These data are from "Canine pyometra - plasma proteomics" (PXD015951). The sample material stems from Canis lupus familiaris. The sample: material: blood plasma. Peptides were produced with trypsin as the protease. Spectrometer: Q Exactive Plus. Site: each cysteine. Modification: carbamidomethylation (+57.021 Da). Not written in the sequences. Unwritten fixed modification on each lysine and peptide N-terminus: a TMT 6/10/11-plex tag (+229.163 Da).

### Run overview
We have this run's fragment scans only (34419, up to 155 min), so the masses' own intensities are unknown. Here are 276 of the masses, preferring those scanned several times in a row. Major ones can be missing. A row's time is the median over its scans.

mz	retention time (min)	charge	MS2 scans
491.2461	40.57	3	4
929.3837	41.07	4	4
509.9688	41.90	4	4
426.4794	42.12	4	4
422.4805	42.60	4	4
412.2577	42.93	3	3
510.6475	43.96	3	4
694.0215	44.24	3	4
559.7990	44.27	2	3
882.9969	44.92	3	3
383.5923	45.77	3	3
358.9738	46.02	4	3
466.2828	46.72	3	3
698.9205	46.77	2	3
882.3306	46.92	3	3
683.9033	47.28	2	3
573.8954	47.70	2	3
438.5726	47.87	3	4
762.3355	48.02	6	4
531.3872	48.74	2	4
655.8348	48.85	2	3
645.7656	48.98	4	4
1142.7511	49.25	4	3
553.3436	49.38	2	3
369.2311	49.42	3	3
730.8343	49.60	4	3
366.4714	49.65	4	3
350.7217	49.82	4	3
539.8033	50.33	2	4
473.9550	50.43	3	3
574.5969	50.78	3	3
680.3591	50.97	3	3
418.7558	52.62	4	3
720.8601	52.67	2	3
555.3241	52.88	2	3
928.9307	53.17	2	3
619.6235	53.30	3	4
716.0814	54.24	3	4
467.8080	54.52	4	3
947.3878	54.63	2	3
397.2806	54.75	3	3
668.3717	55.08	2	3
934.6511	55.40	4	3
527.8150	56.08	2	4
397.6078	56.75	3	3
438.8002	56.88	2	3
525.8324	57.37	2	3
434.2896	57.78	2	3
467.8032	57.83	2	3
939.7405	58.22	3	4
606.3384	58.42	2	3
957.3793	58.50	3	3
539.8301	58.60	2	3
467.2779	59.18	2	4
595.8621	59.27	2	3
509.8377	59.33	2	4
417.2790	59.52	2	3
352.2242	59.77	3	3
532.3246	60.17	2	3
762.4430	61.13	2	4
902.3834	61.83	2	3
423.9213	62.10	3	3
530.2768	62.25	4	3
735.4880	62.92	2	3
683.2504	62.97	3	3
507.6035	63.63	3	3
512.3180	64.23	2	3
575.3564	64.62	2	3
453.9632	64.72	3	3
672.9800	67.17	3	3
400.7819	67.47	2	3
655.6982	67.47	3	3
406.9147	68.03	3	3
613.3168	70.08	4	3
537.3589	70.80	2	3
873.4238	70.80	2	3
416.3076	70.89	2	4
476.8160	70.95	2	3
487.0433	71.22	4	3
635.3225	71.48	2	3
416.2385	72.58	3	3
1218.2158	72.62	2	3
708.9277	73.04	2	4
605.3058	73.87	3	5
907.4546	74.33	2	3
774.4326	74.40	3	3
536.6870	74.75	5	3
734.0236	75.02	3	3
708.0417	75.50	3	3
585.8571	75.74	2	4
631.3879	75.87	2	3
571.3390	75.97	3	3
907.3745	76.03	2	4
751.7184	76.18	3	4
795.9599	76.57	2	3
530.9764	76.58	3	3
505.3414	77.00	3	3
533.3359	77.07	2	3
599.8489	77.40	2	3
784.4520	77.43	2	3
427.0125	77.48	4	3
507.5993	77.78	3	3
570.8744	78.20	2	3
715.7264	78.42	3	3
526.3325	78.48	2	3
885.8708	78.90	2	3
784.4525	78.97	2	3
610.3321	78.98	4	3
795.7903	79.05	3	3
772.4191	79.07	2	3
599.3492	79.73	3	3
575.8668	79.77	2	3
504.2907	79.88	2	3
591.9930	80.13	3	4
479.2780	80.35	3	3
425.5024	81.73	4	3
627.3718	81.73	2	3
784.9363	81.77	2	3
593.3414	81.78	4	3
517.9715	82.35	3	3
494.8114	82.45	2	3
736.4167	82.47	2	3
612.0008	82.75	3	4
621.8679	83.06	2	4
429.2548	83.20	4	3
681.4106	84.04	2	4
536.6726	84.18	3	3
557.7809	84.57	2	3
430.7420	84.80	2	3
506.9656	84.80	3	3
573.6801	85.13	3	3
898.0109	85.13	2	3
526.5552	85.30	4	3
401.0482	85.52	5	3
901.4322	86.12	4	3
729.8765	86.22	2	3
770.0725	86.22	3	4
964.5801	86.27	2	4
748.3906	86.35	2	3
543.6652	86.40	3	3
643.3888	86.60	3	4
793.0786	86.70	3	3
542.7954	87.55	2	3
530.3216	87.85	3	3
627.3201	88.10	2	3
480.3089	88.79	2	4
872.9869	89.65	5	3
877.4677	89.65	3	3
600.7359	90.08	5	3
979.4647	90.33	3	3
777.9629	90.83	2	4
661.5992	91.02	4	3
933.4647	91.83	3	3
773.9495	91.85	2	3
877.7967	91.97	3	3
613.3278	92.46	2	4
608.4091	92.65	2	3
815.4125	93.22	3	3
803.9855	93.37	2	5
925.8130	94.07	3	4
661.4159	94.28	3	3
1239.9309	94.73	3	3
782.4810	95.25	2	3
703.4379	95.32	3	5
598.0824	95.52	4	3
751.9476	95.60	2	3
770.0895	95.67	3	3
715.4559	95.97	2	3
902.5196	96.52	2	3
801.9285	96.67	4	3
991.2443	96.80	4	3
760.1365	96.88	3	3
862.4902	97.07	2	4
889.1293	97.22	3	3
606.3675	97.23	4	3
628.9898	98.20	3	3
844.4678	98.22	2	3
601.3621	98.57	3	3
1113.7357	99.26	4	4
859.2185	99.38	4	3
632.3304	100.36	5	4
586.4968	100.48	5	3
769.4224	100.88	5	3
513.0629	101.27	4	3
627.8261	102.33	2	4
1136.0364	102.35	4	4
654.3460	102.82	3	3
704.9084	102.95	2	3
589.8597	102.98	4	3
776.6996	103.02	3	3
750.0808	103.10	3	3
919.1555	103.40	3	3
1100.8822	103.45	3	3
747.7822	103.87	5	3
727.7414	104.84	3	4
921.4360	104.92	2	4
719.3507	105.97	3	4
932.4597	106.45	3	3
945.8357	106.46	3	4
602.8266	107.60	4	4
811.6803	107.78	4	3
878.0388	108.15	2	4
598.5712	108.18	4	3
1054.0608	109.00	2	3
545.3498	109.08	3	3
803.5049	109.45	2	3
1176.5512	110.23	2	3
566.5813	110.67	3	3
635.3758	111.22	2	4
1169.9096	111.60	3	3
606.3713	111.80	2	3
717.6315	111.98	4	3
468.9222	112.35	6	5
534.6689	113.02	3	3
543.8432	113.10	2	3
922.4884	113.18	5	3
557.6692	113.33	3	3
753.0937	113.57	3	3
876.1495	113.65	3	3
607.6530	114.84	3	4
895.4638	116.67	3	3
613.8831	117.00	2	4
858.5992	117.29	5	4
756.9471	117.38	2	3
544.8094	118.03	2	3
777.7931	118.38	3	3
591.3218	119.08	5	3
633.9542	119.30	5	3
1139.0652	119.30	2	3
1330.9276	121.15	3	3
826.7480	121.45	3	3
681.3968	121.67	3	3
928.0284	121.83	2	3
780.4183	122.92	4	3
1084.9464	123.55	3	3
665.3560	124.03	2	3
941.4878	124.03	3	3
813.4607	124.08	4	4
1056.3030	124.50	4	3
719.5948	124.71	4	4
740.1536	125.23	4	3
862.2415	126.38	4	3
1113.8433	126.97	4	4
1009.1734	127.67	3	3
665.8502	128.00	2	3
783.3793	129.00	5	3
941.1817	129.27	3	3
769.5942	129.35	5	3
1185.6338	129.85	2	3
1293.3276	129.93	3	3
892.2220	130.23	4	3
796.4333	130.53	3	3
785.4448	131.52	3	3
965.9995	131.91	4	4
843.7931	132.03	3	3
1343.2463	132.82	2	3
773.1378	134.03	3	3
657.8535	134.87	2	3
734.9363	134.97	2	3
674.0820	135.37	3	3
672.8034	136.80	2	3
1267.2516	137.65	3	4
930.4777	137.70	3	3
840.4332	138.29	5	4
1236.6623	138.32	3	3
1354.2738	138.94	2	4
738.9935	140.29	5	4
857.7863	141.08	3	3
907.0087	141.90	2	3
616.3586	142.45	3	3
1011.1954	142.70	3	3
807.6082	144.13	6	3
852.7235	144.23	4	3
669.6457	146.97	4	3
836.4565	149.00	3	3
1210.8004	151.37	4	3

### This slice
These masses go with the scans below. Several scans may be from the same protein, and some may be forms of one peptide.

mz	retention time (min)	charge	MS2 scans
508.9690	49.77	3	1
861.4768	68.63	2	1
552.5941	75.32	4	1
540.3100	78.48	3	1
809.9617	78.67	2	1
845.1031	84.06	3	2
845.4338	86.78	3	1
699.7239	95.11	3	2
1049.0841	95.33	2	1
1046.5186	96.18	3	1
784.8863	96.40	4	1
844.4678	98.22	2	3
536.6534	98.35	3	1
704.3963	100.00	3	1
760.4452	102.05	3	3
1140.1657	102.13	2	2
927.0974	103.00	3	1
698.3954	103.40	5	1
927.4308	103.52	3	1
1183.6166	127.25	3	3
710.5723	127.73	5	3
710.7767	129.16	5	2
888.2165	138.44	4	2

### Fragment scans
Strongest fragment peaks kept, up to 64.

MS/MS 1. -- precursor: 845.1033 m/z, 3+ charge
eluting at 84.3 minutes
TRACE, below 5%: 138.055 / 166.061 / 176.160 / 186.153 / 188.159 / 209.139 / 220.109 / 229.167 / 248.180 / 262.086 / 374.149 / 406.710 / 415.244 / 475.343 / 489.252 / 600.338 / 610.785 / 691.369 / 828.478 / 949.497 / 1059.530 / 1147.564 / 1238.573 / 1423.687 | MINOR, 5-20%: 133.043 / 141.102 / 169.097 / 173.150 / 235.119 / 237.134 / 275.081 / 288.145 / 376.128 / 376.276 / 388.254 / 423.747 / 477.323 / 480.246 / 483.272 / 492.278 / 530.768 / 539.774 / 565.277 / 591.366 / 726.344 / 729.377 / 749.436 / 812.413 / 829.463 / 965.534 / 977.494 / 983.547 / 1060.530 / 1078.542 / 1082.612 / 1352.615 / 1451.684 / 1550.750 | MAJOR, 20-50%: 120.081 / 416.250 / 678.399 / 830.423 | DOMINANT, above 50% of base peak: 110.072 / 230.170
Fragment matches:
376.276 → y1 +K
477.323 → y2 +T
591.366 → y3 +N
678.399 → y4 +S
749.436 → y5 +A
423.747 → y6^2 +P
983.547 → y7 +H
492.278 → y7^2
1082.612 → y8 +V
1059.530 → y17^2
416.250 → b1 +W
600.338 → b3 +PS
729.377 → b4 +E
830.423 → b5 +T
977.494 → b6 +F
1078.542 → b7 +T
1238.573 → b8 +C
1352.615 → b9 +N
1451.684 → b10 +V
1550.750 → b11 +V
828.478 → y6-H2O
829.463 → y6-NH3
965.534 → y7-H2O
483.272 → y7-H2O^2
812.413 → b5-H2O
1060.530 → b7-H2O
388.254 → a1
949.497 → a6
1423.687 → a10
141.102 → internal PA-CO
169.097 → internal PA
209.139 → internal VH-CO
235.119 → internal HP
237.134 → internal VH
262.086 → internal TC
275.081 → internal CN
374.149 → internal CNV
376.128 → internal TCN
110.072 → immonium H
120.081 → immonium F
133.043 → immonium C(cam)
230.170 → cleaved tag
Match: WPSETFTCNVVHPASNTK - 99%
From: Ig-like domain-containing protein (A0A8I3RZS1)

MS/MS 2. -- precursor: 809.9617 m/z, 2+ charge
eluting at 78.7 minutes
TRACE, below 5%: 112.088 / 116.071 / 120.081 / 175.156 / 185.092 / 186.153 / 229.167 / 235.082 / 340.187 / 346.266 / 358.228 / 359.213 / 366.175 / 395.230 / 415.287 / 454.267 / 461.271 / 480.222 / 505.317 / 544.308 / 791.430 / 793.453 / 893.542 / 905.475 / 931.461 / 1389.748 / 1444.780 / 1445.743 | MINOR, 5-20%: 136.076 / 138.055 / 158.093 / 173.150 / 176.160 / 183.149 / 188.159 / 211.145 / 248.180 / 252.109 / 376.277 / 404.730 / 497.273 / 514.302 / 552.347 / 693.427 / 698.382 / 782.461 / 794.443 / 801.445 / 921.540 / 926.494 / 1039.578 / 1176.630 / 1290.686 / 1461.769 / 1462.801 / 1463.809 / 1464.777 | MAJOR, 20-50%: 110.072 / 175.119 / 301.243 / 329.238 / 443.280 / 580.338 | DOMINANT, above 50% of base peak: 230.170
Fragment matches:
175.119 → y1 +R
514.302 → y4 +PIE
698.382 → y6 +PS
926.494 → y8 +DL
1039.578 → y9 +I
1176.630 → y10 +H
1290.686 → y11 +N
329.238 → b1 +V
443.280 → b2 +N
580.338 → b3 +H
693.427 → b4 +I
921.540 → b6 +DL
461.271 → b6^2
1444.780 → b11
158.093 → y1-NH3
497.273 → y4-NH3
793.453 → y7-H2O
794.443 → y7-NH3
791.430 → b5-NH3
544.308 → b8-H2O^2
301.243 → a1
415.287 → a2
552.347 → a3
893.542 → a6
801.445 → precursor-NH3^2
183.149 → internal LP-CO
185.092 → internal PS
211.145 → internal LP
252.109 → internal NH
340.187 → internal PIE
366.175 → internal HID
395.230 → internal LPSP
480.222 → internal NHID
110.072 → immonium H
112.088 → immonium R-NH3
230.170 → cleaved tag
Match: VNHIDLPSPIER - 99%
From: Ig-like domain-containing protein (A0A8I3RZS1)

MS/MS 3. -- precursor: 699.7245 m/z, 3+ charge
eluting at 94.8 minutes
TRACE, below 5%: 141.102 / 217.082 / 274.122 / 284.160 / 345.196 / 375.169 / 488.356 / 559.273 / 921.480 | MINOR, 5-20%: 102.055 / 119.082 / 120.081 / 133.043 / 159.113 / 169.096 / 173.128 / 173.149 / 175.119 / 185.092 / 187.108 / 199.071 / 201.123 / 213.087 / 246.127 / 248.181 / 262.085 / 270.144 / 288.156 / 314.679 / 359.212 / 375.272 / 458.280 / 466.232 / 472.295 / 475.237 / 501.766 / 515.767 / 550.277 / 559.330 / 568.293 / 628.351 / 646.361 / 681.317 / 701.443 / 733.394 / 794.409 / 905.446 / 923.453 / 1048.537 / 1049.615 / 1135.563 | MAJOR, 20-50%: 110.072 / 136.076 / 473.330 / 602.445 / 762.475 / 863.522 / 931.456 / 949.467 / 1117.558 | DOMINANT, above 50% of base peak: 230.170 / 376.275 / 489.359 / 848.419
Fragment matches:
376.275 → y1 +K
489.359 → y2 +I
602.445 → y3 +L
762.475 → y4 +C
863.522 → y5 +T
1049.615 → y7 +SV
359.212 → b1 +E
472.295 → b2 +L
559.330 → b3 +S
646.361 → b4 +S
733.394 → b5 +S
848.419 → b6 +D
949.467 → b7 +T
1048.537 → b8 +V
1135.563 → b9 +S
628.351 → b4-H2O
931.456 → b7-H2O
1117.558 → b9-H2O
159.113 → internal VS-CO
169.096 → internal VS-H2O
173.128 → internal LS-CO
187.108 → internal VS
199.071 → internal DT-H2O
201.123 → internal LS
217.082 → internal DT
246.127 → internal CL-CO
262.085 → internal TC
270.144 → internal LSS-H2O
274.122 → internal CL
288.156 → internal LSS
375.169 → internal TCL
102.055 → immonium E
133.043 → immonium C(cam)
230.170 → cleaved tag
Match: ELSSSDTVSVTCLIK - 99%
From: Ig-like domain-containing protein (A0A8I3RZS1)

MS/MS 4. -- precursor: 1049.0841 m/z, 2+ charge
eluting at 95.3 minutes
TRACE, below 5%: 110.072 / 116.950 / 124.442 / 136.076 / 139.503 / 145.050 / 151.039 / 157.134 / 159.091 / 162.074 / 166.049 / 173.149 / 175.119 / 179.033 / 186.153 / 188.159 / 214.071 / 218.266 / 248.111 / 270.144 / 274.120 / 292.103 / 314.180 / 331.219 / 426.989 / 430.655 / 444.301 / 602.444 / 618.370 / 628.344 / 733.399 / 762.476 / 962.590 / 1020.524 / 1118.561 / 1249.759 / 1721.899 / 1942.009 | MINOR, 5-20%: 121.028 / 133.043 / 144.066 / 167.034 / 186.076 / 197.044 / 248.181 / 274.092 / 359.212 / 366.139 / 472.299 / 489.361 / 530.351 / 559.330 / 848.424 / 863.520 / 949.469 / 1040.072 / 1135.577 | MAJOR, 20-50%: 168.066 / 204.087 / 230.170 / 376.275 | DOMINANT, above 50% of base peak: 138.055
Same neutral mass as scan 3, in a different charge state and at about the same time. Shared peaks include scan 3's b6, b7, b9, y1, y2, y3, y4 and y5.
Fragment matches:
376.275 → y1 +K
489.361 → y2 +I
602.444 → y3 +L
762.476 → y4 +C
863.520 → y5 +T
962.590 → y6 +V
1249.759 → y9 +TVS
359.212 → b1 +E
472.299 → b2 +L
559.330 → b3 +S
733.399 → b5 +SS
848.424 → b6 +D
949.469 → b7 +T
1135.577 → b9 +VS
1721.899 → b14
628.344 → b4-H2O
331.219 → a1
444.301 → a2
1040.072 → precursor-H2O^2
133.043 → immonium C(cam)
230.170 → cleaved tag
Match: ELSSSDTVSVTCLIK - 99%
From: Ig-like domain-containing protein (A0A8I3RZS1)

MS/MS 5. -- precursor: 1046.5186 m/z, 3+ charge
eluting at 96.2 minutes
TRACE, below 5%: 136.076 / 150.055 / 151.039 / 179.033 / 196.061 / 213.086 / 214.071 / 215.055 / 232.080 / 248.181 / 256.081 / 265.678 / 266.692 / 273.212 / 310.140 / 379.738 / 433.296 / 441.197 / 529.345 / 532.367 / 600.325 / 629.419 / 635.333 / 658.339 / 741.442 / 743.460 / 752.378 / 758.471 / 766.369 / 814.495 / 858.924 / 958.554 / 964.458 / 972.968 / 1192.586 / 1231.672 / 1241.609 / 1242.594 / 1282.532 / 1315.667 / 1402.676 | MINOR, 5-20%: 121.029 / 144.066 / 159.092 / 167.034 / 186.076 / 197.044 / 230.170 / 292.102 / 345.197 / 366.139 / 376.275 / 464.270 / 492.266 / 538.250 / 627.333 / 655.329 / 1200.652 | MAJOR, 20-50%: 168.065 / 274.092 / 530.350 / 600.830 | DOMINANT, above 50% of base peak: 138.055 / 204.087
Fragment matches:
376.275 → y1 +K
532.367 → y2 +R
266.692 → y2^2
758.471 → y4 +PE
379.738 → y4^2
1200.652 → y8
600.830 → y8^2
1315.667 → y9 +N[Deamidated]
658.339 → y9^2
858.924 → y12^2 +WQS
972.968 → y14^2 +VE
1241.609 → y19^2
345.197 → b1 +D
492.266 → b2 +F
655.329 → b3 +Y
752.378 → b4 +P
964.458 → b6 +PD
1192.586 → b8 +ID
741.442 → y4-NH3
1402.676 → b10-H2O
464.270 → a2
627.333 → a3
310.140 → internal PPD
441.197 → internal PDID
538.250 → internal PPDID
136.076 → immonium Y
159.092 → immonium W
230.170 → cleaved tag
Match: DFYPPDIDVEWQSN[Deamidated]GQQEPERK picked at isotope +1 - 90%
From: Ig-like domain-containing protein (A0A8I3RZS1)

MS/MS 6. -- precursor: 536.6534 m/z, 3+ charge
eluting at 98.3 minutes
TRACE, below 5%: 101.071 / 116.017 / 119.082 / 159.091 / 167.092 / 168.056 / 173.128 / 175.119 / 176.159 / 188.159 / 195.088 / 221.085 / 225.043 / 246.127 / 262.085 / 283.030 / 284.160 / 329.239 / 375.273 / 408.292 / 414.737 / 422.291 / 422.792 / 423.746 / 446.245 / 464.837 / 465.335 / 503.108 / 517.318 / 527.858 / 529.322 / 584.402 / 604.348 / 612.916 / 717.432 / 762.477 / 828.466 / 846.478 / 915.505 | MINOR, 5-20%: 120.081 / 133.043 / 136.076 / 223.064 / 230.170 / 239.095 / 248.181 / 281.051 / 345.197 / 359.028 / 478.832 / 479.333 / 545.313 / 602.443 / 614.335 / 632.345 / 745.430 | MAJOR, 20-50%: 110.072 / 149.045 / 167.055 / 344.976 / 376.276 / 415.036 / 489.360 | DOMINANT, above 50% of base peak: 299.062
Fragment matches:
376.276 → y1 +K
489.360 → y2 +I
602.443 → y3 +L
762.477 → y4 +C
345.197 → b1 +D
446.245 → b2 +T
545.313 → b3 +V
632.345 → b4 +S
745.430 → b5 +I
846.478 → b6 +T
614.335 → b4-H2O
828.466 → b6-H2O
517.318 → a3
604.348 → a4
717.432 → a5
133.043 → immonium C(cam)
230.170 → cleaved tag
Match: DTVSITCLIK - 99%
From: a variant or close relative of Ig-like domain-containing protein (A0A8I3RZS1)

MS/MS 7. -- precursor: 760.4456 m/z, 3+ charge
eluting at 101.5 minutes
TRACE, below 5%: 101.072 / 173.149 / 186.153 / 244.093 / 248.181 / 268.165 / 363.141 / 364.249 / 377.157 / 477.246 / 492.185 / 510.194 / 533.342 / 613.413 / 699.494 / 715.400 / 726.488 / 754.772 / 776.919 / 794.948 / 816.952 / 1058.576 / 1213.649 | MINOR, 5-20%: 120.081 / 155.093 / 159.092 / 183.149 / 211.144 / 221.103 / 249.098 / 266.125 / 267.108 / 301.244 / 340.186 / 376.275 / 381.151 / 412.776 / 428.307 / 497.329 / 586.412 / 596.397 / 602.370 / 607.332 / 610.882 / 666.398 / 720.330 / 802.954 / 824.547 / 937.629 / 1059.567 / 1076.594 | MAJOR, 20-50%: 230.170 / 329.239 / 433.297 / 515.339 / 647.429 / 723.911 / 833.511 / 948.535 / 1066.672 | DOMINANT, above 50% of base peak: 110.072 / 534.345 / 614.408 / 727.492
Fragment matches:
376.275 → y1 +K
433.297 → y2 +G
534.345 → y3 +T
647.429 → y4 +L
833.511 → y5 +W
948.535 → y6 +D
1076.594 → y7 +Q
1213.649 → y8 +H
607.332 → y8^2
776.919 → y11^2 +PIE
329.239 → b1 +V
428.307 → b2 +V
515.339 → b3 +S
614.408 → b4 +V
727.492 → b5 +L
824.547 → b6 +P
937.629 → b7 +I
1066.672 → b8 +E
602.370 → b9^2 +H
666.398 → b10^2 +Q
723.911 → b11^2 +D
816.952 → b12^2 +W
1058.576 → y7-H2O
1059.567 → y7-NH3
497.329 → b3-H2O
596.397 → b4-H2O
715.400 → b11-NH3^2
301.244 → a1
586.412 → a4
699.494 → a5
754.772 → precursor-NH3^3
183.149 → internal LP-CO
211.144 → internal LP
244.093 → internal QD
249.098 → internal EH-H2O
266.125 → internal HQ
267.108 → internal EH
340.186 → internal PIE
381.151 → internal HQD
477.246 → internal PIEH
510.194 → internal EHQD
720.330 → internal PIEHQD
101.072 → immonium Q
110.072 → immonium H
159.092 → immonium W
230.170 → cleaved tag
Match: VVSVLPIEHQDWLTGK - 99%
From: Ig-like domain-containing protein (A0A8I3RZS1)

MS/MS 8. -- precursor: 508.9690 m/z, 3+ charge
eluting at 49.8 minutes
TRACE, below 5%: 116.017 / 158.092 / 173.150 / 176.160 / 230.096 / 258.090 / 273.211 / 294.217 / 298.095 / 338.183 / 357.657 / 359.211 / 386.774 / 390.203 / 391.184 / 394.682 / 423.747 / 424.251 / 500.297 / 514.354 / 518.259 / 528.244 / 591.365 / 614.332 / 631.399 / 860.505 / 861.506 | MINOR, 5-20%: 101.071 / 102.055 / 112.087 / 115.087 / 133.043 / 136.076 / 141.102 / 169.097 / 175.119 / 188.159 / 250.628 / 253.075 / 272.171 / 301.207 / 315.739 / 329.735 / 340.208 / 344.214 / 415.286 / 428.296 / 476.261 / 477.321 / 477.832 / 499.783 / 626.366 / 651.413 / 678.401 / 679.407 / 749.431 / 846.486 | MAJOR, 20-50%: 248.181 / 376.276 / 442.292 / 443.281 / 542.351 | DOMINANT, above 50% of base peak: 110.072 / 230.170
Compared with scan 1, this peptide measures about 1008.40 Da lighter. Shared peaks include scan 1's y1, y2, y3, y4, y5 and y6^2. Shifted by that mass: that scan's b9 to 344.214 (b1 here), b10 to 443.281 (b2 here), b11 to 542.351 (b3 here).
Fragment matches:
376.276 → y1 +K
477.321 → y2 +T
591.365 → y3 +N
678.401 → y4 +S
749.431 → y5 +A
846.486 → y6 +P
423.747 → y6^2
344.214 → b1 +N
443.281 → b2 +V
542.351 → b3 +V
679.407 → b4 +H
340.208 → b4^2
424.251 → b6^2 +PA
415.286 → a2
514.354 → a3
651.413 → a4
141.102 → internal PA-CO
169.097 → internal PA
110.072 → immonium H
230.170 → cleaved tag
Match: NVVHPASNTK - 99%
From: Ig-like domain-containing protein (A0A8I3RZS1)

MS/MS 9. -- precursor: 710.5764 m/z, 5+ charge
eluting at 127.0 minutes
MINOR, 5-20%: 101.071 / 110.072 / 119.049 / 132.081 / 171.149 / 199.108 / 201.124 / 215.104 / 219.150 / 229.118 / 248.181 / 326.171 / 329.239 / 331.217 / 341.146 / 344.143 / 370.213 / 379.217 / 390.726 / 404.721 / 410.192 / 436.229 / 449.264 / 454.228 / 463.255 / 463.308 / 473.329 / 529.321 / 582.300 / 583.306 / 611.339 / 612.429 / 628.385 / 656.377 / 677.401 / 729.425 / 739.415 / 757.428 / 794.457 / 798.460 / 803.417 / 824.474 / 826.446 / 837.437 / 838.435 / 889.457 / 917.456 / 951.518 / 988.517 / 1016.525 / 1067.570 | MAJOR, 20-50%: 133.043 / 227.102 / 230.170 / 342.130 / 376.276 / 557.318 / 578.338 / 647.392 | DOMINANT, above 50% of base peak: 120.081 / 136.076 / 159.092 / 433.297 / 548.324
Fragment matches:
376.276 → y1 +K
433.297 → y2 +G
548.324 → y3 +D
647.392 → y4 +V
794.457 → y5 +F
1067.570 → y7 +SW
331.217 → b1 +T
557.318 → b3 +PE
656.377 → b4 +V
757.428 → b5 +T
917.456 → b6 +C
1016.525 → b7 +V
739.415 → b5-H2O
826.446 → b13-H2O^2
529.321 → a3
628.385 → a4
889.457 → a6
199.108 → internal PE-CO
201.124 → internal VT
215.104 → internal VD
227.102 → internal PE
229.118 → internal EV
326.171 → internal PEV
342.130 → internal EDP
454.228 → internal PEVQ
101.071 → immonium Q
120.081 → immonium F
133.043 → immonium C(cam)
159.092 → immonium W
230.170 → cleaved tag
Match: TPEVTCVVLDLGREDPEVQISWFVDGK picked at isotope +2 - 50%; alternatively TPEVTCVVLDLGREDPEVQ[Deamidated]ISWFVDGK picked at isotope +1 - 40%
Either deamidation, or the instrument picked a heavier isotope.
From: Ig-like domain-containing protein (A0A8I3RZS1)

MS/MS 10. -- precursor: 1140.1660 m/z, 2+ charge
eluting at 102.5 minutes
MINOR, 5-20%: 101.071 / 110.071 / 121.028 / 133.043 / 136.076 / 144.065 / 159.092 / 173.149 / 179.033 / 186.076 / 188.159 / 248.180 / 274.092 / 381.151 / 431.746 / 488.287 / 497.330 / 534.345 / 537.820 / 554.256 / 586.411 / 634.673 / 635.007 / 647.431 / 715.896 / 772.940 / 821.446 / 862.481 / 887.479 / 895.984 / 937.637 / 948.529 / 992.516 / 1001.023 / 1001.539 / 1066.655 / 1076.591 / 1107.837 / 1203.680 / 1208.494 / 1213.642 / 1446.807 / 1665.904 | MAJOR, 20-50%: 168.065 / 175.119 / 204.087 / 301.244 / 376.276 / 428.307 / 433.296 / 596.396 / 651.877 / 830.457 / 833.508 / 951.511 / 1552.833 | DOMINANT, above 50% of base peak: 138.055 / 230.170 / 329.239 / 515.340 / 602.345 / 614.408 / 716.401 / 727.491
The same neutral mass as scan 7, at another charge. Recurring here: that scan's y1, y2, y3, y4, y5, y6, y7 and y8.
Fragment matches:
376.276 → y1 +K
433.296 → y2 +G
534.345 → y3 +T
647.431 → y4 +L
833.508 → y5 +W
948.529 → y6 +D
1076.591 → y7 +Q
1213.642 → y8 +H
1552.833 → y11 +PIE
1665.904 → y12 +L
329.239 → b1 +V
428.307 → b2 +V
515.340 → b3 +S
614.408 → b4 +V
727.491 → b5 +L
937.637 → b7 +PI
1066.655 → b8 +E
1446.807 → b11 +HQD
497.330 → b3-H2O
596.396 → b4-H2O
301.244 → a1
586.411 → a4
381.151 → internal HQD
101.071 → immonium Q
110.071 → immonium H
159.092 → immonium W
230.170 → cleaved tag
Match: VVSVLPIEHQDWLTGK - 99%
From: Ig-like domain-containing protein (A0A8I3RZS1)

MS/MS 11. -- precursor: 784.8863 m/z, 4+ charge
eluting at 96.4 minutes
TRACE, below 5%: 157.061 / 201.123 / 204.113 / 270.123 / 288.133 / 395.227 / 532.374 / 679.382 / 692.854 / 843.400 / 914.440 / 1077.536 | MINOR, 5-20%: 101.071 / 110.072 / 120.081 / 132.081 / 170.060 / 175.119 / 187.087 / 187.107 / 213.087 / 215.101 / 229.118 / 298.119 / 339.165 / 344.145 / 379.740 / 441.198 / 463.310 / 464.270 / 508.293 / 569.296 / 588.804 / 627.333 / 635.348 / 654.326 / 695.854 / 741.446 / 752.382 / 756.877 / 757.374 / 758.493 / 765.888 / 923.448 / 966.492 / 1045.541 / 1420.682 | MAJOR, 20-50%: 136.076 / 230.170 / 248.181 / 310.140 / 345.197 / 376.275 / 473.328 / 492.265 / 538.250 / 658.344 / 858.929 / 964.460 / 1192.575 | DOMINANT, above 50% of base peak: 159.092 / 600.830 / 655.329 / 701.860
Fragment matches:
376.275 → y1 +K
532.374 → y2 +R
379.740 → y4^2 +PE
508.293 → y6^2 +QE
600.830 → y8^2 +GQ
658.344 → y9^2 +N[Deamidated]
701.860 → y10^2 +S
765.888 → y11^2 +Q
858.929 → y12^2 +W
923.448 → y13^2 +E
345.197 → b1 +D
492.265 → b2 +F
655.329 → b3 +Y
752.382 → b4 +P
964.460 → b6 +PD
1077.536 → b7 +I
1192.575 → b8 +D
1420.682 → b10 +VE
741.446 → y4-NH3
692.854 → y10-H2O^2
756.877 → y11-H2O^2
757.374 → y11-NH3^2
914.440 → y13-H2O^2
464.270 → a2
627.333 → a3
187.107 → internal DV-CO
201.123 → internal DI-CO
213.087 → internal PD
215.101 → internal DV
229.118 → internal DI
310.140 → internal PPD
344.145 → internal DID
441.198 → internal PDID
538.250 → internal PPDID
101.071 → immonium Q
120.081 → immonium F
136.076 → immonium Y
159.092 → immonium W
230.170 → cleaved tag
Match: DFYPPDIDVEWQSN[Deamidated]GQQEPERK - 99%
From: Ig-like domain-containing protein (A0A8I3RZS1)

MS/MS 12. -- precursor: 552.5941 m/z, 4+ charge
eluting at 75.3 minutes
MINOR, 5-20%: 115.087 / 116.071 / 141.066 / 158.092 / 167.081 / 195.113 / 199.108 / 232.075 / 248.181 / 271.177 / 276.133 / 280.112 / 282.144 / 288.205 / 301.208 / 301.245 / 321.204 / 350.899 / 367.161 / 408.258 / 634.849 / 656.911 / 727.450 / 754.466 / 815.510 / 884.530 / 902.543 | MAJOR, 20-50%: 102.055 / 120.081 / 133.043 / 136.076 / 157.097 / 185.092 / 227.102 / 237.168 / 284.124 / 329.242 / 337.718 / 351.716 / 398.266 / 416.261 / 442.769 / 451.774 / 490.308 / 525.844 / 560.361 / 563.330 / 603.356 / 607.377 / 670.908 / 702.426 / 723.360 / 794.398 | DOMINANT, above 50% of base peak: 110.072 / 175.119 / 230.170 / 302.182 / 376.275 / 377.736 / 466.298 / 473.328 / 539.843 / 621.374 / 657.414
Fragment matches:
376.275 → y1 +K
473.328 → y2 +P
237.168 → y2^2
560.361 → y3 +S
657.414 → y4 +P
754.466 → y5 +P
377.736 → y5^2
301.208 → b1 +A
398.266 → b3^2 +HK
490.308 → b5^2 +PS
539.843 → b6^2 +V
621.374 → b7^2 +Y
670.908 → b8^2 +V
727.450 → b9^2 +L
282.144 → internal PPS
110.072 → immonium H
136.076 → immonium Y
230.170 → cleaved tag
Match: AHKPSVYVLPPSPK - 99%
From: Ig-like domain-containing protein (A0A8I3RZS1)
Another precursor seems to contribute: VHHVLSPEGTEACFQLR [z=4] - y1 175.119, y2 288.205, y3 416.261, b2 466.298, y4 563.330, b3 603.356, b4 702.426, y5 723.360, y6 794.398, b5 815.510, b6 902.543

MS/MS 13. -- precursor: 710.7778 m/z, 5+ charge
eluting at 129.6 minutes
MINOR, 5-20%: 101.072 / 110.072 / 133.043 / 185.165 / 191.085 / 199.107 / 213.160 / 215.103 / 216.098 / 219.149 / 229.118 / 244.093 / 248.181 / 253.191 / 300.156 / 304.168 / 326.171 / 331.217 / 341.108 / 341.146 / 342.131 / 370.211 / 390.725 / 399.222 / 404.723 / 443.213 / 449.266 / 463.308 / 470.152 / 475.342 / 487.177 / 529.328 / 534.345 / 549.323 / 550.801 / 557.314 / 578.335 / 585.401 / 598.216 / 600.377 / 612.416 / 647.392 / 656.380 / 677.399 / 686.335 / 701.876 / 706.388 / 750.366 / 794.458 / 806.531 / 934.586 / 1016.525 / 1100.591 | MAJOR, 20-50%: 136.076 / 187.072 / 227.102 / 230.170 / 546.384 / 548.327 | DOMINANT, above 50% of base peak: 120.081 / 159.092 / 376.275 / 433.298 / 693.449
Fragment matches:
376.275 → y1 +K
433.298 → y2 +G
548.327 → y3 +D
647.392 → y4 +V
794.458 → y5 +F
331.217 → b1 +T
557.314 → b3 +PE
656.380 → b4 +V
1016.525 → b7 +TCV
326.171 → internal PEV
342.131 → internal EDP
399.222 → internal LDLG
101.072 → immonium Q
120.081 → immonium F
133.043 → immonium C(cam)
159.092 → immonium W
230.170 → cleaved tag
Match: TPEVTCVVLDLGREDPEVQISWFVDGK picked at isotope +3 - 70%; alternatively TPEVTCVVLDLGREDPEVQ[Deamidated]ISWFVDGK picked at isotope +2 - 20%
Either deamidation, or the instrument picked a heavier isotope.
From: Ig-like domain-containing protein (A0A8I3RZS1)

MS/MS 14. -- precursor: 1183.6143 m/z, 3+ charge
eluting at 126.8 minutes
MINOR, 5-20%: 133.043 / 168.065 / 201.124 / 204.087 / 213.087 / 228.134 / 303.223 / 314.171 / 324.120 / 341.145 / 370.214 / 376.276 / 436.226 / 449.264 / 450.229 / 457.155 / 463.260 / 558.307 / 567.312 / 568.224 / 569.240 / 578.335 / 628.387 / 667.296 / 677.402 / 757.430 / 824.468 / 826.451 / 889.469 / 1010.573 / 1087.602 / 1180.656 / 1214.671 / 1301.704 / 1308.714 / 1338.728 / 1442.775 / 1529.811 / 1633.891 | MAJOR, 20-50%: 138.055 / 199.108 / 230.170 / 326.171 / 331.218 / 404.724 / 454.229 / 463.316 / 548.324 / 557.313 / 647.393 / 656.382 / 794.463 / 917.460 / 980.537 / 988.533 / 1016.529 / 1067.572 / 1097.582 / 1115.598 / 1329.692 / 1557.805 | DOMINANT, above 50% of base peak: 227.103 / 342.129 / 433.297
Fragment matches:
376.276 → y1 +K
433.297 → y2 +G
548.324 → y3 +D
647.393 → y4 +V
794.463 → y5 +F
980.537 → y6 +W
1067.572 → y7 +S
1180.656 → y8 +I
1308.714 → y9 +Q
1633.891 → y12 +PEV
331.218 → b1 +T
557.313 → b3 +PE
656.382 → b4 +V
757.430 → b5 +T
917.460 → b6 +C
1016.529 → b7 +V
1115.598 → b8 +V
1097.582 → b8-H2O
826.451 → b13-H2O^2
303.223 → a1
628.387 → a4
889.469 → a6
988.533 → a7
1087.602 → a8
199.108 → internal PE-CO
201.124 → internal VT
213.087 → internal DP
227.103 → internal PE
228.134 → internal VQ
324.120 → internal EDP-H2O
326.171 → internal PEV
342.129 → internal EDP
454.229 → internal PEVQ
567.312 → internal PEVQI
133.043 → immonium C(cam)
230.170 → cleaved tag
Match: TPEVTCVVLDLGREDPEVQISWFVDGK picked at isotope +2 - 90%
From: Ig-like domain-containing protein (A0A8I3RZS1)

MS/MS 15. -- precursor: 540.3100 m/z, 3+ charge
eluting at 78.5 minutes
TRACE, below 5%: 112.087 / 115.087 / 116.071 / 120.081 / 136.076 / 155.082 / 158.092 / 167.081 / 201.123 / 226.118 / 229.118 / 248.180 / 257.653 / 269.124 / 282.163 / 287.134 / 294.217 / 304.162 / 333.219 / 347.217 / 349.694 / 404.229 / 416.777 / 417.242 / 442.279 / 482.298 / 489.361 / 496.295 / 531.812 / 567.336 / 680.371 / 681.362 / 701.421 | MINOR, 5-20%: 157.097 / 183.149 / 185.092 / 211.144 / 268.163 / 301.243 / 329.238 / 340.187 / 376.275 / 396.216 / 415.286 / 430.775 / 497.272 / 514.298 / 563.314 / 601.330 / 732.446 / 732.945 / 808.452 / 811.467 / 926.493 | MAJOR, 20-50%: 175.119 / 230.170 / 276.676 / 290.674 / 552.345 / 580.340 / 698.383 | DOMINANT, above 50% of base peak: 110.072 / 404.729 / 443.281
Same neutral mass as scan 2, in a different charge state and at about the same time. Shared peaks include scan 2's b1, b2, b3, y1, y4, y6 and y8.
Fragment matches:
175.119 → y1 +R
304.162 → y2 +E
417.242 → y3 +I
514.298 → y4 +P
257.653 → y4^2
601.330 → y5 +S
698.383 → y6 +P
349.694 → y6^2
811.467 → y7 +L
926.493 → y8 +D
329.238 → b1 +V
443.281 → b2 +N
580.340 → b3 +H
290.674 → b3^2
347.217 → b4^2 +I
808.452 → b5 +D
404.729 → b5^2
158.092 → y1-NH3
287.134 → y2-NH3
497.272 → y4-NH3
680.371 → y6-H2O
681.362 → y6-NH3
563.314 → b3-NH3
282.163 → b3-NH3^2
396.216 → b5-NH3^2
301.243 → a1
415.286 → a2
552.345 → a3
157.097 → internal PS-CO
167.081 → internal PS-H2O
183.149 → internal LP-CO
185.092 → internal PS
201.123 → internal ID-CO
211.144 → internal LP
229.118 → internal ID
340.187 → internal PIE
110.072 → immonium H
112.087 → immonium R-NH3
230.170 → cleaved tag
Match: VNHIDLPSPIER - 99%
From: Ig-like domain-containing protein (A0A8I3RZS1)

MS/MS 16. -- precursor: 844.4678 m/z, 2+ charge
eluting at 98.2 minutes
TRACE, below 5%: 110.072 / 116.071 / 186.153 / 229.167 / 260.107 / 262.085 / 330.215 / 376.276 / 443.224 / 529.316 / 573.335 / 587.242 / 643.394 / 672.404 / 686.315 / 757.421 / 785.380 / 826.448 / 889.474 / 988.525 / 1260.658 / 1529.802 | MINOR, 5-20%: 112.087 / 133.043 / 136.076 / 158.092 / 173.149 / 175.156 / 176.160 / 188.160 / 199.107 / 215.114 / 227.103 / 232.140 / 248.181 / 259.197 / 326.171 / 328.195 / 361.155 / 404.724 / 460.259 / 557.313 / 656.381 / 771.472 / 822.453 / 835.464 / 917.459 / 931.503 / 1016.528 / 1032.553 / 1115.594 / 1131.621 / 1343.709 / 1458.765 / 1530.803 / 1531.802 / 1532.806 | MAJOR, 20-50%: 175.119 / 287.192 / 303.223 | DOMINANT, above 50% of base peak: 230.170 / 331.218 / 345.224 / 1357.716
Fragment matches:
175.119 → y1 +R
232.140 → y2 +G
345.224 → y3 +L
573.335 → y5 +LD
672.404 → y6 +V
771.472 → y7 +V
931.503 → y8 +C
1032.553 → y9 +T
1131.621 → y10 +V
1260.658 → y11 +E
1357.716 → y12 +P
331.218 → b1 +T
557.313 → b3 +PE
656.381 → b4 +V
917.459 → b6 +TC
1016.528 → b7 +V
1115.594 → b8 +V
1343.709 → b10 +LD
158.092 → y1-NH3
215.114 → y2-NH3
328.195 → y3-NH3
443.224 → y4-NH3
303.223 → a1
529.316 → a3
835.464 → precursor-H2O^2
199.107 → internal PE-CO
227.103 → internal PE
260.107 → internal CV
262.085 → internal TC
326.171 → internal PEV
361.155 → internal VTC
686.315 → internal PEVTCV
112.087 → immonium R-NH3
133.043 → immonium C(cam)
230.170 → cleaved tag
Match: TPEVTCVVLDLGR - 99%
From: Ig-like domain-containing protein (A0A8I3RZS1)

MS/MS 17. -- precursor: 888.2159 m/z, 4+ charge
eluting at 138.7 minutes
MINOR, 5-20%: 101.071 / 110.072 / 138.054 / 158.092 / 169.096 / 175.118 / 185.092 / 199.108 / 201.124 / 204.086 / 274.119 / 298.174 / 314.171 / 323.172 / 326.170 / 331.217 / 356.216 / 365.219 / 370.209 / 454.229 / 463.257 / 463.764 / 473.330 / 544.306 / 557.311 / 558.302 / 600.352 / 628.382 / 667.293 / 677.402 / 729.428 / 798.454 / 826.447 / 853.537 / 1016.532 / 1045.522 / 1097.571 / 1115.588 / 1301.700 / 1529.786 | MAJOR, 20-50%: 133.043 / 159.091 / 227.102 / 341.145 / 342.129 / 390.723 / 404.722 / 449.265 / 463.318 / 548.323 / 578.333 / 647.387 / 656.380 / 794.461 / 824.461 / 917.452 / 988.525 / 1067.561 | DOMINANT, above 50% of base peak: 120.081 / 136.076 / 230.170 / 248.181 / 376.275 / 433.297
Fragment matches:
376.275 → y1 +K
433.297 → y2 +G
548.323 → y3 +D
647.387 → y4 +V
794.461 → y5 +F
1067.561 → y7 +SW
331.217 → b1 +T
557.311 → b3 +PE
656.380 → b4 +V
917.452 → b6 +TC
1016.532 → b7 +V
1115.588 → b8 +V
1097.571 → b8-H2O
826.447 → b13-H2O^2
628.382 → a4
988.525 → a7
326.170 → internal PEV
342.129 → internal EDP
120.081 → immonium F
133.043 → immonium C(cam)
159.091 → immonium W
230.170 → cleaved tag
Match: TPEVTCVVLDLGREDPEVQ[Deamidated]ISWFVDGK picked at isotope +2 - 55%; alternatively TPEVTCVVLDLGREDPEVQISWFVDGK picked at isotope +3 - 35%
Either deamidation, or the instrument picked a heavier isotope.
From: Ig-like domain-containing protein (A0A8I3RZS1)

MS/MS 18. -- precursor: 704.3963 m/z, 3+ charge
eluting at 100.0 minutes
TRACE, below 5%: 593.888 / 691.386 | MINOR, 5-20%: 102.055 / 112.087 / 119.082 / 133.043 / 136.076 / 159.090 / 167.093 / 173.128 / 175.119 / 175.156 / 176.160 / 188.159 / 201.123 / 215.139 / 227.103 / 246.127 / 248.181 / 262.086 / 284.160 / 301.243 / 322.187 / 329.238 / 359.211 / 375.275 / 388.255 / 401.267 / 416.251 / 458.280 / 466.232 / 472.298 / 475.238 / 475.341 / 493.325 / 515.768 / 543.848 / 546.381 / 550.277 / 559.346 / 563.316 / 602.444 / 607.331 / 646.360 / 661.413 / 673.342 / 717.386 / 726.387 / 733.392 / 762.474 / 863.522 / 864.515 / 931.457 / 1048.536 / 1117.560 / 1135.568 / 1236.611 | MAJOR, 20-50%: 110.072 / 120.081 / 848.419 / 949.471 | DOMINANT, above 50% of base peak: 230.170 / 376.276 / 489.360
Compared with scan 6, the neutral mass is about 503.23 Da heavier. Shared peaks include scan 6's y1, y2, y3 and y4. Moved by the same mass: that scan's b1 to 848.419 (b6 here), b2 to 949.471 (b7 here), b3 to 1048.536 (b8 here), b4 to 1135.568 (b9 here).
Fragment matches:
376.276 → y1 +K
489.360 → y2 +I
602.444 → y3 +L
762.474 → y4 +C
863.522 → y5 +T
359.211 → b1 +E
472.298 → b2 +L
646.360 → b4 +SS
733.392 → b5 +S
848.419 → b6 +D
949.471 → b7 +T
1048.536 → b8 +V
1135.568 → b9 +S
931.457 → b7-H2O
1117.560 → b9-H2O
102.055 → immonium E
133.043 → immonium C(cam)
230.170 → cleaved tag
Match: ELSSSDTVSITCLIK - 99%
From: a variant or close relative of Ig-like domain-containing protein (A0A8I3RZS1)

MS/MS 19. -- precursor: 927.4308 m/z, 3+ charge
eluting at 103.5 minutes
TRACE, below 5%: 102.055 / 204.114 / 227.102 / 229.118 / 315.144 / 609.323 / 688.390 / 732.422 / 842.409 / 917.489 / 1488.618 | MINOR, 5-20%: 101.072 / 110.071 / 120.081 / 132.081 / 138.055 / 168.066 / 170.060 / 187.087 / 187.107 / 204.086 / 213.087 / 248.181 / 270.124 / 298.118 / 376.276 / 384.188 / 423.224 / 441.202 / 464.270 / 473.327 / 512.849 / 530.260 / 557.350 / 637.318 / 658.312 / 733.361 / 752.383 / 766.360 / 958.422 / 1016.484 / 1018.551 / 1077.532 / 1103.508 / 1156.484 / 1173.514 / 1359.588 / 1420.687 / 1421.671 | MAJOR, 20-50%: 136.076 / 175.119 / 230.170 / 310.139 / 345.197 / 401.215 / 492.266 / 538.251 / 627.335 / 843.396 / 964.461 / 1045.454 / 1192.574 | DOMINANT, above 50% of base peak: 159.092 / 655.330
Fragment matches:
175.119 → y1 +R
401.215 → y3 +PE
530.260 → y4 +E
658.312 → y5 +Q
843.396 → y7 +GQ
958.422 → y8 +N[Deamidated]
1045.454 → y9 +S
1173.514 → y10 +Q
1359.588 → y11 +W
345.197 → b1 +D
492.266 → b2 +F
655.330 → b3 +Y
752.383 → b4 +P
964.461 → b6 +PD
1192.574 → b8 +ID
1420.687 → b10 +VE
384.188 → y3-NH3
1156.484 → y10-NH3
637.318 → b3-H2O
464.270 → a2
627.335 → a3
213.087 → internal PD
227.102 → internal EP
229.118 → internal DI
310.139 → internal PPD
315.144 → internal WQ
423.224 → internal PPDI
538.251 → internal PPDID
101.072 → immonium Q
102.055 → immonium E
120.081 → immonium F
136.076 → immonium Y
159.092 → immonium W
230.170 → cleaved tag
Match: DFYPPDIDVEWQSN[Deamidated]GQQEPER picked at isotope +1 - 90%
From: Ig-like domain-containing protein (A0A8I3RZS1)

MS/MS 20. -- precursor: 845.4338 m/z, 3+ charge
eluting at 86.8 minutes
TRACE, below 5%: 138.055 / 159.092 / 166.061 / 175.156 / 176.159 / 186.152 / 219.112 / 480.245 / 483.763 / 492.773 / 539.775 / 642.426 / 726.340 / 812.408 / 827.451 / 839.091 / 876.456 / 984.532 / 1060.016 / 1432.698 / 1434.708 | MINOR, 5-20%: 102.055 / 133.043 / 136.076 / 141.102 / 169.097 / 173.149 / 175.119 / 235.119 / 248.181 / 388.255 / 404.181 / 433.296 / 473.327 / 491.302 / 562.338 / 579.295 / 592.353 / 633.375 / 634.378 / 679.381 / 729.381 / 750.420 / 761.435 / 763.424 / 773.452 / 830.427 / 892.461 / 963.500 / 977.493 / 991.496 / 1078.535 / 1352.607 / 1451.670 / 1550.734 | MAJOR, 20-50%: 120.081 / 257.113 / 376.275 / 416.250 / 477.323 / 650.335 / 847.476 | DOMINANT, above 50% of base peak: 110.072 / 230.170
Against scan 1, the neutral mass is about 0.99 Da heavier. Shared peaks include scan 1's b5, b6, b7, b9, b10, b11, y1 and y2. Moved by the same mass, divided by the ion's charge: scan 1's y3 to 592.353, y4 to 679.381, y5 to 750.420, y7 to 984.532, y7^2 to 492.773.
Fragment matches:
376.275 → y1 +K
477.323 → y2 +T
592.353 → y3 +N[Deamidated]
679.381 → y4 +S
750.420 → y5 +A
847.476 → y6 +P
984.532 → y7 +H
492.773 → y7^2
1060.016 → y17^2
416.250 → b1 +W
729.381 → b4 +PSE
830.427 → b5 +T
977.493 → b6 +F
1078.535 → b7 +T
1352.607 → b9 +CN
1451.670 → b10 +V
1550.734 → b11 +V
483.763 → y7-H2O^2
812.408 → b5-H2O
388.255 → a1
141.102 → internal PA-CO
169.097 → internal PA
235.119 → internal HP
102.055 → immonium E
110.072 → immonium H
120.081 → immonium F
133.043 → immonium C(cam)
159.092 → immonium W
230.170 → cleaved tag
Match: WPSETFTCNVVHPASN[Deamidated]TK - 99%
From: Ig-like domain-containing protein (A0A8I3RZS1)

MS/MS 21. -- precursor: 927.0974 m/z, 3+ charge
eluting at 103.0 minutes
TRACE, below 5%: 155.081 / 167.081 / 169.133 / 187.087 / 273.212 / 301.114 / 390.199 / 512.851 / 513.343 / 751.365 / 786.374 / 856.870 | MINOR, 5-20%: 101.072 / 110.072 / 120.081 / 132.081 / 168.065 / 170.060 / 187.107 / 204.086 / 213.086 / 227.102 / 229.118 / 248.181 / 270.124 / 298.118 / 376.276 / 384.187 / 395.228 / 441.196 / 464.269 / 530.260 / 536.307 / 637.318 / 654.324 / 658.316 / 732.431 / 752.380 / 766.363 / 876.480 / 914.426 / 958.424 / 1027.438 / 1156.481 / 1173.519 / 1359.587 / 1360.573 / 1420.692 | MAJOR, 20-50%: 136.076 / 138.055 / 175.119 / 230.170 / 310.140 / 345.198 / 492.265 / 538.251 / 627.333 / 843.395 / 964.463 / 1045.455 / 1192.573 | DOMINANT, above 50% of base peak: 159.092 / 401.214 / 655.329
Relative to scan 11, this peptide measures about 357.25 Da lighter. The peaks in common include scan 11's b1, b2, b3, b4, b6, b8 and b10.
Fragment matches:
175.119 → y1 +R
401.214 → y3 +PE
530.260 → y4 +E
658.316 → y5 +Q
786.374 → y6 +Q
843.395 → y7 +G
958.424 → y8 +N[Deamidated]
1045.455 → y9 +S
1173.519 → y10 +Q
1359.587 → y11 +W
345.198 → b1 +D
492.265 → b2 +F
655.329 → b3 +Y
752.380 → b4 +P
964.463 → b6 +PD
1192.573 → b8 +ID
1420.692 → b10 +VE
384.187 → y3-NH3
1027.438 → y9-H2O
1156.481 → y10-NH3
637.318 → b3-H2O
464.269 → a2
627.333 → a3
213.086 → internal PD
227.102 → internal EP
229.118 → internal DI
301.114 → internal N[Deamidated]GQ
310.140 → internal PPD
441.196 → internal PDID
538.251 → internal PPDID
101.072 → immonium Q
120.081 → immonium F
136.076 → immonium Y
159.092 → immonium W
230.170 → cleaved tag
Match: DFYPPDIDVEWQSN[Deamidated]GQQEPER - 99%
From: Ig-like domain-containing protein (A0A8I3RZS1)

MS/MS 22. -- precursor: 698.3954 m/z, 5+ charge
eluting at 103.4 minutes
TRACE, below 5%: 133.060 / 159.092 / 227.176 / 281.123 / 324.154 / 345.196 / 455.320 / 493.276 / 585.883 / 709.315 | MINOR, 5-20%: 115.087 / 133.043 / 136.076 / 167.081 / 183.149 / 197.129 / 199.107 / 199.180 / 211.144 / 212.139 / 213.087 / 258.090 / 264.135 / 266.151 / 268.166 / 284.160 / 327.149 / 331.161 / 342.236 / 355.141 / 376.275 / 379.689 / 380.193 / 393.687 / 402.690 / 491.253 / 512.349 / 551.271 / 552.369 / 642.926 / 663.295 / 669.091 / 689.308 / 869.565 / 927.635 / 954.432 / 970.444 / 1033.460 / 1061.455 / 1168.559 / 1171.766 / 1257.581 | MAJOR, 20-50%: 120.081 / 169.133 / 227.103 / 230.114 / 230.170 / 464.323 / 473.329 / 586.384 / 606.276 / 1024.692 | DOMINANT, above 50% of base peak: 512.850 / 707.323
Fragment matches:
376.275 → y1 +K
473.329 → y2 +P
927.635 → y4 +PK
464.323 → y4^2
1024.692 → y5 +P
512.850 → y5^2
342.236 → y5^3
1171.766 → y6 +F
586.384 → y6^2
642.926 → y7^2 +I
669.091 → y15^3
491.253 → b2 +CT
606.276 → b3 +D
707.323 → b4 +T
1061.455 → b7 +PPC
1257.581 → b9 +PV
455.320 → y2-H2O
689.308 → b4-H2O
1033.460 → a7
169.133 → internal PV-CO
183.149 → internal PL-CO
197.129 → internal PV
199.107 → internal TP
199.180 → internal LI-CO
211.144 → internal PL
227.103 → internal PE
227.176 → internal LI
258.090 → internal PC
266.151 → internal PSV-H2O
268.166 → internal PLG
284.160 → internal PSV
324.154 → internal PEP
355.141 → internal PPC
552.369 → internal PPK
120.081 → immonium F
133.043 → immonium C(cam)
230.170 → cleaved tag
Match: CTDTPPCPVPEPLGGPSVLIFPPKPK - 99%
From: Ig-like domain-containing protein (A0A8I3RZS1)

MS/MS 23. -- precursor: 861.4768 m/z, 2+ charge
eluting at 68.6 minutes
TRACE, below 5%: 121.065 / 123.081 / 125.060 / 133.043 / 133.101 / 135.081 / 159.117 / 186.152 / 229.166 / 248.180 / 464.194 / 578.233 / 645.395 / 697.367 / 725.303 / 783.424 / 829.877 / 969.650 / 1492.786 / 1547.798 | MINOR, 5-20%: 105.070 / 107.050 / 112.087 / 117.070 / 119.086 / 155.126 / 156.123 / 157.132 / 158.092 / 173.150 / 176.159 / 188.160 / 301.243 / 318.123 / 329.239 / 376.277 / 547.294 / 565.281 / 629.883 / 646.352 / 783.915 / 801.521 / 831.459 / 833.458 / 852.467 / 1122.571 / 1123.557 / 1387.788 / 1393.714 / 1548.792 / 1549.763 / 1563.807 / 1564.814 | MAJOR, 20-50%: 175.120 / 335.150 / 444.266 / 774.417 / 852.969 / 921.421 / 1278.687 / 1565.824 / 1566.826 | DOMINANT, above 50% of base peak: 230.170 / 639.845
Fragment matches:
175.120 → y1 +R
335.150 → y2 +C
464.194 → y3 +E
578.233 → y4 +N
725.303 → y5 +F
921.421 → y7 +PV
1278.687 → y8 +K
639.845 → y8^2
1393.714 → y9 +D
697.367 → y9^2
329.239 → b1 +V
444.266 → b2 +D
801.521 → b3 +K
629.883 → b7^2
1387.788 → b8 +E
774.417 → b9^2 +C
158.092 → y1-NH3
318.123 → y2-NH3
301.243 → a1
852.467 → precursor-H2O^2
852.969 → precursor-NH3^2
112.087 → immonium R-NH3
133.043 → immonium C(cam)
230.170 → cleaved tag
Match: VDKPVFNECR - 99%
From: Ig-like domain-containing protein (A0A8I3RZS1)

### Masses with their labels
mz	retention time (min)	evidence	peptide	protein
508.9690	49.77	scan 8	NVVHPASNTK	Ig-like domain-containing protein (A0A8I3RZS1)
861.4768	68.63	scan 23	VDKPVFNECR	Ig-like domain-containing protein (A0A8I3RZS1)
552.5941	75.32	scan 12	AHKPSVYVLPPSPK	Ig-like domain-containing protein (A0A8I3RZS1)
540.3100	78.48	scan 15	VNHIDLPSPIER	Ig-like domain-containing protein (A0A8I3RZS1)
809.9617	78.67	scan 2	VNHIDLPSPIER	Ig-like domain-containing protein (A0A8I3RZS1)
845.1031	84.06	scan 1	WPSETFTCNVVHPASNTK	Ig-like domain-containing protein (A0A8I3RZS1)
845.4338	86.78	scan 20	WPSETFTCNVVHPASN[Deamidated]TK	Ig-like domain-containing protein (A0A8I3RZS1)
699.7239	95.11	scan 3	ELSSSDTVSVTCLIK	Ig-like domain-containing protein (A0A8I3RZS1)
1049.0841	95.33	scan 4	ELSSSDTVSVTCLIK	Ig-like domain-containing protein (A0A8I3RZS1)
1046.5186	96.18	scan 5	DFYPPDIDVEWQSN[Deamidated]GQQEPERK picked at isotope +1	Ig-like domain-containing protein (A0A8I3RZS1)
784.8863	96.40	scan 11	DFYPPDIDVEWQSN[Deamidated]GQQEPERK	Ig-like domain-containing protein (A0A8I3RZS1)
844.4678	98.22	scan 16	TPEVTCVVLDLGR	Ig-like domain-containing protein (A0A8I3RZS1)
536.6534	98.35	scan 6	DTVSITCLIK	a variant or close relative of Ig-like domain-containing protein (A0A8I3RZS1)
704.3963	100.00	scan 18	ELSSSDTVSITCLIK	a variant or close relative of Ig-like domain-containing protein (A0A8I3RZS1)
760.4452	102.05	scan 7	VVSVLPIEHQDWLTGK	Ig-like domain-containing protein (A0A8I3RZS1)
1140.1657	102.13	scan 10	VVSVLPIEHQDWLTGK	Ig-like domain-containing protein (A0A8I3RZS1)
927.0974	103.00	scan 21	DFYPPDIDVEWQSN[Deamidated]GQQEPER	Ig-like domain-containing protein (A0A8I3RZS1)
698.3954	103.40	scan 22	CTDTPPCPVPEPLGGPSVLIFPPKPK	Ig-like domain-containing protein (A0A8I3RZS1)
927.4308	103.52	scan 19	DFYPPDIDVEWQSN[Deamidated]GQQEPER picked at isotope +1	Ig-like domain-containing protein (A0A8I3RZS1)
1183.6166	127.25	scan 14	TPEVTCVVLDLGREDPEVQISWFVDGK picked at isotope +2	Ig-like domain-containing protein (A0A8I3RZS1)
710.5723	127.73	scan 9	TPEVTCVVLDLGREDPEVQISWFVDGK picked at isotope +2 (uncertain)	Ig-like domain-containing protein (A0A8I3RZS1)
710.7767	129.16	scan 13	TPEVTCVVLDLGREDPEVQISWFVDGK picked at isotope +3 (uncertain)	Ig-like domain-containing protein (A0A8I3RZS1)
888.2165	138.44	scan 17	TPEVTCVVLDLGREDPEVQ[Deamidated]ISWFVDGK picked at isotope +2 (uncertain)	Ig-like domain-containing protein (A0A8I3RZS1)

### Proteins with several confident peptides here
- Scans 1, 2, 3, 4, 5, 6, 7, 8, 9, 10, 11, 12, 13, 14, 15, 16, 17, 18, 19, 20, 21, 22 and 23: 14 peptides of Ig-like domain-containing protein (A0A8I3RZS1) or of its close relatives.